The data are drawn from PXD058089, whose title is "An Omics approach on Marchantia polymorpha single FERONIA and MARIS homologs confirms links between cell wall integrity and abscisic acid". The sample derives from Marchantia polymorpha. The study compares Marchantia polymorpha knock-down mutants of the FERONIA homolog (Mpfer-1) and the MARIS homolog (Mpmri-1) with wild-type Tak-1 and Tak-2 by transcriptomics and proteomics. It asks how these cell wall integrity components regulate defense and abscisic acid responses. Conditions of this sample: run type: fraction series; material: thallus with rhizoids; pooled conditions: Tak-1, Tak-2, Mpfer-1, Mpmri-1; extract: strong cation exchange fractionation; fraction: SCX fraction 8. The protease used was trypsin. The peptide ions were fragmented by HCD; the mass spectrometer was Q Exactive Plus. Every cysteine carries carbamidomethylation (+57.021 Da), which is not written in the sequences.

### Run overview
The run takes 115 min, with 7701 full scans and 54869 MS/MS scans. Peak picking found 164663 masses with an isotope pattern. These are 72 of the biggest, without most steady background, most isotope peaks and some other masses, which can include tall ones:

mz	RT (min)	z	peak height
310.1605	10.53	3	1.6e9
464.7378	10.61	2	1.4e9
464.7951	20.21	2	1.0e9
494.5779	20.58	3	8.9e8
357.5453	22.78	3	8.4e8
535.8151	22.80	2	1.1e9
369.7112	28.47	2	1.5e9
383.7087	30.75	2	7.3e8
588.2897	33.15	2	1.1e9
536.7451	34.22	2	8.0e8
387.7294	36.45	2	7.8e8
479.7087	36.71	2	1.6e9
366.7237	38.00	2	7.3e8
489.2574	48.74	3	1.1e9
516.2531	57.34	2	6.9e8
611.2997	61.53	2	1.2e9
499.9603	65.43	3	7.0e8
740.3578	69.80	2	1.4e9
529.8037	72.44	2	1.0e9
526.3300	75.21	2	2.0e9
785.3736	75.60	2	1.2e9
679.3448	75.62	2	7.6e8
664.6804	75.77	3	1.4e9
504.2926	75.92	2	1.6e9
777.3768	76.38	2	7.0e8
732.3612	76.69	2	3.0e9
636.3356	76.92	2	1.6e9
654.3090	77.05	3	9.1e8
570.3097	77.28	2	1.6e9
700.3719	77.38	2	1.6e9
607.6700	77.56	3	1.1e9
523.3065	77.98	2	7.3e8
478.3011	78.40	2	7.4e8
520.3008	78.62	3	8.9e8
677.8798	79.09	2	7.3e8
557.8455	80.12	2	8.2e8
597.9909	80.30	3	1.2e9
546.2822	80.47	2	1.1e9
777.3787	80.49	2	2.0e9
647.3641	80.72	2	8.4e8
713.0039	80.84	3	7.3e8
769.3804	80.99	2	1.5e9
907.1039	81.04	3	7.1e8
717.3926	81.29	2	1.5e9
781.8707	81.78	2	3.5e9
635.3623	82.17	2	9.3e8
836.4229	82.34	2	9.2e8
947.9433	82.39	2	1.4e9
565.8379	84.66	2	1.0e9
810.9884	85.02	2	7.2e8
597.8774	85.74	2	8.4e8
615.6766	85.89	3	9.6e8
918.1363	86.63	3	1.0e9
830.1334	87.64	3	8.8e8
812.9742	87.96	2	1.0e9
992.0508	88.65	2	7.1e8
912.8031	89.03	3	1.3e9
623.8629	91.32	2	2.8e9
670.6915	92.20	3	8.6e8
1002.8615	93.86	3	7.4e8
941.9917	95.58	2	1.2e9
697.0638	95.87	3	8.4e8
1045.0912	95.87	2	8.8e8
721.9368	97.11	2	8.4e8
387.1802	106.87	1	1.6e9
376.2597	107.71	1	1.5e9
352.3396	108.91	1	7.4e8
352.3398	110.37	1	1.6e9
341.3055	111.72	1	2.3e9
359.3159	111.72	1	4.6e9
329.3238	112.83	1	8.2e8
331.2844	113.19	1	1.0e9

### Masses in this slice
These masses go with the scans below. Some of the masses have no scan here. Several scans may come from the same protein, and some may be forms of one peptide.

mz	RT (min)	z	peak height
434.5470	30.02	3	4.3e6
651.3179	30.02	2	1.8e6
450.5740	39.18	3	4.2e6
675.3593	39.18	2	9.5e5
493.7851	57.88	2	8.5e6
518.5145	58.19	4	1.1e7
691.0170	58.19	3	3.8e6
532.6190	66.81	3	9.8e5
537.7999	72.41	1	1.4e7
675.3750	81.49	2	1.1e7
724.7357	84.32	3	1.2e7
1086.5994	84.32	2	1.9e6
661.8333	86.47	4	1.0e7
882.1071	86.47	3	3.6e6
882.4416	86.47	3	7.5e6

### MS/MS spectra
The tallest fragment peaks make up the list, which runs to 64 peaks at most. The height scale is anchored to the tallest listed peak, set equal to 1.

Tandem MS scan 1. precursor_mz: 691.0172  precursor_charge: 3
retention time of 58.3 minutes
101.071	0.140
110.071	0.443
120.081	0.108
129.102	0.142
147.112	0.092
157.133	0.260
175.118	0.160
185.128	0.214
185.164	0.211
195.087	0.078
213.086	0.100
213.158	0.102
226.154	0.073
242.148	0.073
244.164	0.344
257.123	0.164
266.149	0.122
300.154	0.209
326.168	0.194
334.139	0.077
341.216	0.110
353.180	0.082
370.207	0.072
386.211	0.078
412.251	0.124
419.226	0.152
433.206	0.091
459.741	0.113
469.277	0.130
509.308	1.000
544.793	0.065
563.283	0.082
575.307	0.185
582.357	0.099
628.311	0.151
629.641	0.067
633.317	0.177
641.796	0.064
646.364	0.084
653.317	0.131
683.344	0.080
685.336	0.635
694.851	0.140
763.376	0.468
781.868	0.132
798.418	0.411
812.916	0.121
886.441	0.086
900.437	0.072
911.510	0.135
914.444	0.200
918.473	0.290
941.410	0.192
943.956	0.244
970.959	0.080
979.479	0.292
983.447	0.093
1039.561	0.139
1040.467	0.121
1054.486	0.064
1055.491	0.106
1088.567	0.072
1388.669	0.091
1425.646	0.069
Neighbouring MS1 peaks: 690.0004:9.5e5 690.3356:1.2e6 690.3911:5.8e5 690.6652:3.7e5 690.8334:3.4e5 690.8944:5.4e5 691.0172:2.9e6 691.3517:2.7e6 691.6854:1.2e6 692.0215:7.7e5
Peak identities: 147.112 is y1 +K; 244.164 is y2 +P; 412.251 is y4 +PA; 509.308 is y5 +P; 646.364 is y6 +H; 918.473 is y9 +GNT; 459.741 is y9++; 1088.567 is y11 +GL; 544.793 is y11++; 1388.669 is y14 +GQD; 694.851 is y14++; 763.376 is y15++ +H; 812.916 is y16++ +V; 886.441 is y17++ +F; 943.956 is y18++ +D; 629.641 is y18+++; 979.479 is y19++ +A; 653.317 is y19+++; 185.128 is b2 +IA; 300.154 is b3 +D; 683.344 is b6 +FVH; 983.447 is b9 +GQD; 1040.467 is b10 +G; 781.868 is b15++; 914.444 is b18++ +PPA; 129.102 is y1-H2O; 226.154 is y2-H2O; 970.959 is y19-NH3++; 157.133 is a2; 685.336 is precursor-NH3+++; 195.087 is int. HG; 266.149 is int. PPA; 334.139 is int. ADF; 433.206 is int. ADFV; 101.071 is immonium Q; 110.071 is immonium H; 120.081 is immonium F
Peptide candidates: {"IADFVHGQDGLGNTHPPAPK": 0.99}

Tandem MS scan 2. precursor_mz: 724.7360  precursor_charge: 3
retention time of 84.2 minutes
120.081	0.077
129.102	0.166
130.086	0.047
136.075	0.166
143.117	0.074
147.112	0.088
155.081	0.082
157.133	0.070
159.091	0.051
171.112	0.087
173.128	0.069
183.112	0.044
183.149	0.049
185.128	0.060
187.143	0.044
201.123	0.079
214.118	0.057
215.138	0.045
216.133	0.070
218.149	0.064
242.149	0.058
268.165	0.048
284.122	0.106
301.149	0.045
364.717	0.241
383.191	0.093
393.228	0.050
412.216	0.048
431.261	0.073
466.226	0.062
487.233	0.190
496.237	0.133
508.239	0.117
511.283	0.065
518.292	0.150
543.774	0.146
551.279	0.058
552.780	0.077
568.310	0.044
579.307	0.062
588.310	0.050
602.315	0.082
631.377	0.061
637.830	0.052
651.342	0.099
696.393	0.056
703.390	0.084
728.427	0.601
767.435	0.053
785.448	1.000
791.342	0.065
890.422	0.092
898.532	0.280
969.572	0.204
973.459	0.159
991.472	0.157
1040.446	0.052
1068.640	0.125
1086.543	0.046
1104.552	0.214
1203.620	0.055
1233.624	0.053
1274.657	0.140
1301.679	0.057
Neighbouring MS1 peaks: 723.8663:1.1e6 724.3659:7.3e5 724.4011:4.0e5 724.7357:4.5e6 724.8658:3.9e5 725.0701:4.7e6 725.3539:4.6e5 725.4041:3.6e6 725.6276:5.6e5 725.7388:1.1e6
Peak identities: 147.112 is y1 +K; 218.149 is y2 +A; 431.261 is y4 +NV; 518.292 is y5 +S; 631.377 is y6 +L; 728.427 is y7 +P; 364.717 is y7++; 785.448 is y8 +G; 393.228 is y8++; 898.532 is y9 +L; 969.572 is y10 +A; 1068.640 is y11 +V; 216.133 is b2 +SK; 508.239 is b4 +EY; 890.422 is b8; 991.472 is b9 +T; 496.237 is b9++; 1104.552 is b10 +I; 552.780 is b10++; 1203.620 is b11 +V; 602.315 is b11++; 1274.657 is b12 +A; 637.830 is b12++; 129.102 is y1-H2O; 130.086 is y1-NH3; 201.123 is y2-NH3; 767.435 is y8-H2O; 973.459 is b9-H2O; 487.233 is b9-H2O++; 1086.543 is b10-H2O; 543.774 is b10-H2O++; 143.117 is int. VA-CO; 155.081 is int. PG; 157.133 is int. AL-CO; 171.112 is int. VA; 185.128 is int. AL; 187.143 is int. TI-CO; 214.118 is int. NV; 215.138 is int. TI; 242.149 is int. ALG; 268.165 is int. LGP; 284.122 is int. PGE; 301.149 is int. SNV; 383.191 is int. PGEV; 412.216 is int. PLSN; 511.283 is int. PLSNV; 136.075 is immonium Y
Peptide candidates: {"SKEYPGEVTIVALGPLSNVAK": 0.99}

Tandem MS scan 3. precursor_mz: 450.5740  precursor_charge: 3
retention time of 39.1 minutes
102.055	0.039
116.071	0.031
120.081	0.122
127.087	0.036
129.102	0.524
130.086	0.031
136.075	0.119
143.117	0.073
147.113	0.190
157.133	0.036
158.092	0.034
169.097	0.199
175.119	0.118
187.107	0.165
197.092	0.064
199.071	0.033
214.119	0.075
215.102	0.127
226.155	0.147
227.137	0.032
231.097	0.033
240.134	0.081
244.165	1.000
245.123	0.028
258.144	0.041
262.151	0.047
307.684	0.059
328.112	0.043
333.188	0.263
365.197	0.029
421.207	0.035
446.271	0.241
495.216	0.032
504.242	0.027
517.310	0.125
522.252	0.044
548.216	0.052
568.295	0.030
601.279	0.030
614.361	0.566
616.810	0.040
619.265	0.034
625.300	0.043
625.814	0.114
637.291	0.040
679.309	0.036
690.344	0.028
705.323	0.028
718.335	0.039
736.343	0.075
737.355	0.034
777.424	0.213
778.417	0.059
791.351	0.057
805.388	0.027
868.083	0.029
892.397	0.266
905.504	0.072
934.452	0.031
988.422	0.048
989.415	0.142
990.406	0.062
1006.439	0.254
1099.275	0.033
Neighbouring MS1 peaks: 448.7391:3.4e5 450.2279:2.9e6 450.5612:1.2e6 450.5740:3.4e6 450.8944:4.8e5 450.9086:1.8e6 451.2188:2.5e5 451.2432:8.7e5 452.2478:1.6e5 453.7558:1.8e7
Peak identities: 175.119 is y1 +R; 262.151 is y2 +S; 333.188 is y3 +A; 446.271 is y4 +I; 517.310 is y5 +A; 614.361 is y6 +P; 307.684 is y6++; 777.424 is y7 +Y; 215.102 is b2 +VD; 736.343 is b6; 158.092 is y1-NH3; 245.123 is y2-NH3; 616.810 is y11-H2O++; 197.092 is b2-H2O; 718.335 is b6-H2O; 187.107 is a2; 421.207 is int. EKY; 522.252 is int. TEKY; 102.055 is immonium E; 136.075 is immonium Y
Peptide candidates: {"VDTEKYPAIASR": 0.99}

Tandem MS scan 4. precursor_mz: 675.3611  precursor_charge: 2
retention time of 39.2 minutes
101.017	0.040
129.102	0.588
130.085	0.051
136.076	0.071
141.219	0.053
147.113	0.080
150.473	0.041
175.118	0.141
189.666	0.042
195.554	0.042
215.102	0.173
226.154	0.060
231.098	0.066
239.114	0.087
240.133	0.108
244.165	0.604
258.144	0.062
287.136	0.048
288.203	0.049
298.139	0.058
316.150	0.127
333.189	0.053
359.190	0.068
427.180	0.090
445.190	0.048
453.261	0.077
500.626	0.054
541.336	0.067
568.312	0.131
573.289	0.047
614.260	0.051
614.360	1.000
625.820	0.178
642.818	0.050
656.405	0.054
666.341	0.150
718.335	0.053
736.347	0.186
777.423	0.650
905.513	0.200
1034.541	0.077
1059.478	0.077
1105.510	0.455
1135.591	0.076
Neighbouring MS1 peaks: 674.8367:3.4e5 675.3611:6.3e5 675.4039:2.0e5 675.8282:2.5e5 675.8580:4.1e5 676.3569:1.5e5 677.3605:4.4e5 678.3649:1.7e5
The same neutral mass as scan 3, in a different charge state and at about the same time. The peaks in common include that scan's b2, b6, y1, y3, y6 and y7.
Peak identities: 175.118 is y1 +R; 333.189 is y3 +AS; 614.360 is y6 +PAI; 777.423 is y7 +Y; 905.513 is y8 +K; 453.261 is y8++; 1135.591 is y10 +TE; 568.312 is y10++; 625.820 is y11++ +D; 215.102 is b2 +VD; 316.150 is b3 +T; 445.190 is b4 +E; 573.289 is b5 +K; 736.347 is b6 +Y; 298.139 is b3-H2O; 427.180 is b4-H2O; 718.335 is b6-H2O; 666.341 is precursor-H2O++; 231.098 is int. TE; 240.133 is int. EK-H2O; 258.144 is int. EK; 359.190 is int. TEK; 136.076 is immonium Y
Peptide candidates: {"VDTEKYPAIASR": 0.90}

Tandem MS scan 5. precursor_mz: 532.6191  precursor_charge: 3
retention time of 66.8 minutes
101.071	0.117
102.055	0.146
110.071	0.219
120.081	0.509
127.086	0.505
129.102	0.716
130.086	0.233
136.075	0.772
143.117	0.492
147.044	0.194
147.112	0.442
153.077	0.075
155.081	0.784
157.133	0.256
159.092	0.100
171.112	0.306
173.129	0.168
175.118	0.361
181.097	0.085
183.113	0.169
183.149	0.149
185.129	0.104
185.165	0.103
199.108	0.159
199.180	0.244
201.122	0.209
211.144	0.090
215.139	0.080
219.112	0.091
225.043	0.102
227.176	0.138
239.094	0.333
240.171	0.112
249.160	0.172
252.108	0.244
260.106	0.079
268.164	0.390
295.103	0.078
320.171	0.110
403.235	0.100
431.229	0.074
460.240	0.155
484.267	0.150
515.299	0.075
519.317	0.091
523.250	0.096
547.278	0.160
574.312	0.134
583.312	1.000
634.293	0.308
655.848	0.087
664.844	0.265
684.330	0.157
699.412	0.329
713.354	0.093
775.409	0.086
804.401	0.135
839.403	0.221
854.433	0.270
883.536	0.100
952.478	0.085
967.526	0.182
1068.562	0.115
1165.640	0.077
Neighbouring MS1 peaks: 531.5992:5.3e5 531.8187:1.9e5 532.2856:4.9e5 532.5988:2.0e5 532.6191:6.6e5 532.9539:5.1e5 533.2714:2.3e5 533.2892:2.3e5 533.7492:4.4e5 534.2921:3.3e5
Peak identities: 147.112 is y1 +K; 460.240 is y4 +PSE; 547.278 is y5 +S; 684.330 is y6 +H; 854.433 is y8 +GL; 967.526 is y9 +I; 484.267 is y9++; 1068.562 is y10 +T; 1165.640 is y11 +P; 583.312 is y11++; 664.844 is y12++ +Y; 155.081 is b2 +GP; 268.164 is b3 +L; 431.229 is b4 +Y; 129.102 is y1-H2O; 130.086 is y1-NH3; 574.312 is y11-H2O++; 655.848 is y12-H2O++; 127.086 is a2; 240.171 is a3; 403.235 is a4; 143.117 is int. IG-CO; 171.112 is int. IG; 181.097 is int. PT-H2O; 183.149 is int. PL-CO; 199.108 is int. PT; 211.144 is int. PL; 215.139 is int. TI; 102.055 is immonium E; 110.071 is immonium H; 136.075 is immonium Y
Peptide candidates: {"GPLYPTIGLHSPSEK": 0.99}

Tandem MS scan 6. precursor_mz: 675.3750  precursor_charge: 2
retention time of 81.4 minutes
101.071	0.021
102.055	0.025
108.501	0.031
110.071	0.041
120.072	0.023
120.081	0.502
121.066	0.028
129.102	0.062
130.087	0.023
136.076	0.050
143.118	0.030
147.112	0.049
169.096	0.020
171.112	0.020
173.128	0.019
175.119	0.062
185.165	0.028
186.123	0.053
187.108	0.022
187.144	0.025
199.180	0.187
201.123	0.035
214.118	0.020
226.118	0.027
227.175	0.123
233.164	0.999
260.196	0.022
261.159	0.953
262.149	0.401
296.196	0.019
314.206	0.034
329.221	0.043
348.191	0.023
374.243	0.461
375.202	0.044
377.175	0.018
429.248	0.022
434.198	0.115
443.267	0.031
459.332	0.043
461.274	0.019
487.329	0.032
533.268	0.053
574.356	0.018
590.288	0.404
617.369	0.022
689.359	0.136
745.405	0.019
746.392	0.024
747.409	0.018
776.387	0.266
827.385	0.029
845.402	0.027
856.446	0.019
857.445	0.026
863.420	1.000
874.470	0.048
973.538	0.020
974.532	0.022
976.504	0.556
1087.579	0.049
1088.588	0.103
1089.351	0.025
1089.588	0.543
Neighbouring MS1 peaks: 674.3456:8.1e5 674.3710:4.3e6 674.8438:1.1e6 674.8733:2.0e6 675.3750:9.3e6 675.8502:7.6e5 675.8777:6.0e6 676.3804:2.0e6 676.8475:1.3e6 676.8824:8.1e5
Peak identities: 175.119 is y1 +R; 262.149 is y2 +S; 377.175 is y3 +D; 434.198 is y4 +G; 533.268 is y5 +V; 590.288 is y6 +G; 689.359 is y7 +V; 776.387 is y8 +S; 863.420 is y9 +S; 976.504 is y10 +I; 1089.588 is y11 +L; 261.159 is b2 +FI; 374.243 is b3 +L; 487.329 is b4 +I; 574.356 is b5 +S; 1088.588 is b11; 845.402 is y9-H2O; 233.164 is a2; 459.332 is a4; 169.096 is int. SV-H2O; 173.128 is int. IS-CO; 187.108 is int. SV; 199.180 is int. IL-CO; 201.123 is int. IS; 214.118 is int. GVG; 227.175 is int. IL; 296.196 is int. LIS-H2O; 314.206 is int. LIS; 120.081 is immonium F
Peptide candidates: {"FILISSVGVGDSR": 0.99}

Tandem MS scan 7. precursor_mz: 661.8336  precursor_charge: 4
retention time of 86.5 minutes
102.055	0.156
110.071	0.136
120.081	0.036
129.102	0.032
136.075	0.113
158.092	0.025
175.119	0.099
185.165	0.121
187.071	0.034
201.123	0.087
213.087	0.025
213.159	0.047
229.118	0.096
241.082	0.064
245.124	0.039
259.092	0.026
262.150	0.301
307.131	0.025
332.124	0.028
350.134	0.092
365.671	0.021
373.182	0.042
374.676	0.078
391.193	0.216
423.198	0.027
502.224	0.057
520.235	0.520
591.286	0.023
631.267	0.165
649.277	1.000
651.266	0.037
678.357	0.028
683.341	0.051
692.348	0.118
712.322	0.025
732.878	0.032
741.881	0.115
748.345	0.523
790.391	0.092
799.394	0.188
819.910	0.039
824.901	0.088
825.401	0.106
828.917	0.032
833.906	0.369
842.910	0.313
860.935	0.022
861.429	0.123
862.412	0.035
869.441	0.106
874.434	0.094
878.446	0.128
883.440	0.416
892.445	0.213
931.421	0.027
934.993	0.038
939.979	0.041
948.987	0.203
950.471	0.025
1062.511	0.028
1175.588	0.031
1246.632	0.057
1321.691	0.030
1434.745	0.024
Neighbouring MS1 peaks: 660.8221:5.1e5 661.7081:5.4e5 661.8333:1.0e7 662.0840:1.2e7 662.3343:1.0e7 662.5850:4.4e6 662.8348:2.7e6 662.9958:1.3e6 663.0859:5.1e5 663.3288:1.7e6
Peak identities: 175.119 is y1 +R; 262.150 is y2 +S; 391.193 is y3 +E; 520.235 is y4 +E; 649.277 is y5 +E; 748.345 is y6 +V; 374.676 is y6++; 861.429 is y7 +L; 187.071 is b2 +EG; 350.134 is b3 +Y; 1062.511 is b9; 1175.588 is b10 +I; 1246.632 is b11 +A; 692.348 is b12++ +H; 741.881 is b13++ +V; 799.394 is b14++ +D; 842.910 is b15++ +S; 892.445 is b16++ +V; 948.987 is b17++ +L; 158.092 is y1-NH3; 245.124 is y2-NH3; 373.182 is y3-H2O; 502.224 is y4-H2O; 631.267 is y5-H2O; 365.671 is y6-H2O++; 332.124 is b3-H2O; 931.421 is b8-H2O; 683.341 is b12-H2O++; 732.878 is b13-H2O++; 790.391 is b14-H2O++; 833.906 is b15-H2O++; 883.440 is b16-H2O++; 939.979 is b17-H2O++; 102.055 is a1; 185.165 is int. VL-CO; 201.123 is int. DL-CO; 213.159 is int. VL; 229.118 is int. DL; 241.082 is int. EE-H2O; 259.092 is int. EE; 423.198 is int. AHVD; 110.071 is immonium H; 136.075 is immonium Y
Peptide candidates: {"EGYLNKEDLIAHVDSVLVEEESR": 0.99}

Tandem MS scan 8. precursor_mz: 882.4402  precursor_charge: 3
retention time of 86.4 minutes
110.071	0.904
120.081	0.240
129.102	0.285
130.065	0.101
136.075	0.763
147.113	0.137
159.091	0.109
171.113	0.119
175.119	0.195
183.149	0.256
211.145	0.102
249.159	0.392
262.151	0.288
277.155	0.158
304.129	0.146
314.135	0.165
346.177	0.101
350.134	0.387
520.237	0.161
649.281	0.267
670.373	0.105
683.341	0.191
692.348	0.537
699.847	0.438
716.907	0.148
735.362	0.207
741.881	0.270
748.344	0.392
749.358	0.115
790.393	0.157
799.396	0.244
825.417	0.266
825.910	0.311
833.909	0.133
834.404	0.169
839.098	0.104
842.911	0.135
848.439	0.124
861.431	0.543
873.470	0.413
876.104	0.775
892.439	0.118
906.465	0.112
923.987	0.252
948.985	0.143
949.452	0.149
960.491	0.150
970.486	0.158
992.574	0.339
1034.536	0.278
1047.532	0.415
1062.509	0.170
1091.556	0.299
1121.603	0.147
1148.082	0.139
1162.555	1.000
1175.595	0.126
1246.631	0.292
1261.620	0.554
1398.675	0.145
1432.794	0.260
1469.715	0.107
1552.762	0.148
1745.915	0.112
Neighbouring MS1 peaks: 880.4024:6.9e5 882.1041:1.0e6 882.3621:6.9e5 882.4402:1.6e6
Peak identities: 175.119 is y1 +R; 262.151 is y2 +S; 520.237 is y4 +EE; 649.281 is y5 +E; 748.344 is y6 +V; 861.431 is y7 +L; 960.491 is y8 +V; 1047.532 is y9 +S; 1162.555 is y10 +D; 1261.620 is y11 +V; 1398.675 is y12 +H; 699.847 is y12++; 1469.715 is y13 +A; 735.362 is y13++; 848.439 is y15++ +LI; 970.486 is y17++ +ED; 1034.536 is y18++ +K; 1091.556 is y19++ +N; 1148.082 is y20++ +L; 839.098 is y22+++ +GY; 350.134 is b3 +EGY; 834.404 is b7; 1062.509 is b9 +DL; 1175.595 is b10 +I; 1246.631 is b11 +A; 692.348 is b12++ +H; 741.881 is b13++ +V; 799.396 is b14++ +D; 842.911 is b15++ +S; 892.439 is b16++ +V; 948.985 is b17++ +L; 683.341 is b12-H2O++; 790.393 is b14-H2O++; 833.909 is b15-H2O++; 876.104 is precursor-H2O+++; 249.159 is int. YL-CO; 277.155 is int. YL; 110.071 is immonium H; 136.075 is immonium Y
Peptide candidates: {"EGYLNKEDLIAHVDSVLVEEESR selected as M+1": 0.99}

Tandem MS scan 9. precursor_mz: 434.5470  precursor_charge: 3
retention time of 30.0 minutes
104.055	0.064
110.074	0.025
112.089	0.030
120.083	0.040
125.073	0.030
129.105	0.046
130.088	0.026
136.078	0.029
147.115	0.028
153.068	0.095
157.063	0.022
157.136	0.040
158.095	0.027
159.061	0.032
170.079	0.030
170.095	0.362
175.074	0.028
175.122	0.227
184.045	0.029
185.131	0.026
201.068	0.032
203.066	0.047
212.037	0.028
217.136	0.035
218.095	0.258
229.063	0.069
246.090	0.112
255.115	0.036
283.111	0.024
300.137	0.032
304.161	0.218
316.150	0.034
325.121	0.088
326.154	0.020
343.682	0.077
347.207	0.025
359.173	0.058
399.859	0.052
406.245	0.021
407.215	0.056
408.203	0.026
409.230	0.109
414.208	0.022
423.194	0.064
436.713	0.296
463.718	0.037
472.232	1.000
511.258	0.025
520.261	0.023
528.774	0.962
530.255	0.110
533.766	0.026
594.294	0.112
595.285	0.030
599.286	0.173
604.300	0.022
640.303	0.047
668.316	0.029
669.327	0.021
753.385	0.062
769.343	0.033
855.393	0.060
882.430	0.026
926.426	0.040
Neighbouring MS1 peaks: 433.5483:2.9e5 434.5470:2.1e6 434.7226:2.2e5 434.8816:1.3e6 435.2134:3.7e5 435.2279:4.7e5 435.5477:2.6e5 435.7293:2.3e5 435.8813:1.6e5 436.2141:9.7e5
Peak identities: 304.161 is y2 +ER; 530.255 is y4 +PE; 343.682 is y5++ +R; 408.203 is y6++ +E; 436.713 is y7++ +G; 472.232 is y8++ +A; 528.774 is y9++ +L; 594.294 is y10++ +M; 246.090 is b2 +NM; 359.173 is b3 +L; 669.327 is y5-NH3; 855.393 is y7-NH3; 926.426 is y8-NH3; 463.718 is y8-NH3++; 520.261 is y9-NH3++; 229.063 is b2-NH3; 218.095 is a2; 414.208 is int. AGER
Peptide candidates: {"NMLAGERPEER": 0.99}

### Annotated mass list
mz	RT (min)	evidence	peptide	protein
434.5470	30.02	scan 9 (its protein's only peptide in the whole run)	NMLAGERPEER	mitogen-activated protein kinase kinase (A0AAF6AS73) (rests on one peptide)
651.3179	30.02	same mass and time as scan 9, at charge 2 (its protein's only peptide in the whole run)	NMLAGERPEER	mitogen-activated protein kinase kinase (A0AAF6AS73) (rests on one peptide)
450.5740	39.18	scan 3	VDTEKYPAIASR	Thioredoxin domain-containing protein (A0A176W8Q1)
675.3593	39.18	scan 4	VDTEKYPAIASR	Thioredoxin domain-containing protein (A0A176W8Q1)
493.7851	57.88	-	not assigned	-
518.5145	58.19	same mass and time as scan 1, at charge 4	IADFVHGQDGLGNTHPPAPK	Inosine/uridine-preferring nucleoside hydrolase domain-containing protein (A0A176VMU2)
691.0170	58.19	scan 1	IADFVHGQDGLGNTHPPAPK	Inosine/uridine-preferring nucleoside hydrolase domain-containing protein (A0A176VMU2)
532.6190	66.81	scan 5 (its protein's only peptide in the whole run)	GPLYPTIGLHSPSEK	B30.2/SPRY domain-containing protein (A0AAF6AUH8) (rests on one peptide)
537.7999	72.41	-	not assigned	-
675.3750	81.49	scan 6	FILISSVGVGDSR	NAD(P)-binding domain-containing protein (A0A176VJ11)
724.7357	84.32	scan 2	SKEYPGEVTIVALGPLSNVAK	Inosine/uridine-preferring nucleoside hydrolase domain-containing protein (A0A176VMU2)
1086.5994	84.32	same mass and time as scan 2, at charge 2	SKEYPGEVTIVALGPLSNVAK	Inosine/uridine-preferring nucleoside hydrolase domain-containing protein (A0A176VMU2)
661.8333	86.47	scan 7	EGYLNKEDLIAHVDSVLVEEESR	Thioredoxin domain-containing protein (A0A176W8Q1)
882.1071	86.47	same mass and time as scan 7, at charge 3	EGYLNKEDLIAHVDSVLVEEESR	Thioredoxin domain-containing protein (A0A176W8Q1)
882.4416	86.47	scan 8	EGYLNKEDLIAHVDSVLVEEESR selected as M+1	Thioredoxin domain-containing protein (A0A176W8Q1)

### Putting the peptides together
- Scans 1 and 2: 2 peptides of Inosine/uridine-preferring nucleoside hydrolase domain-containing protein (AXG93_1618s1080, A0A176VMU2). These scans cover residues 141-160 and 176-196 of its 367 residues.
- Scans 3, 4, 7 and 8: 2 peptides of Thioredoxin domain-containing protein (AXG93_1028s1120, A0A176W8Q1). These scans cover residues 110-121 and 143-165 of its 261 residues.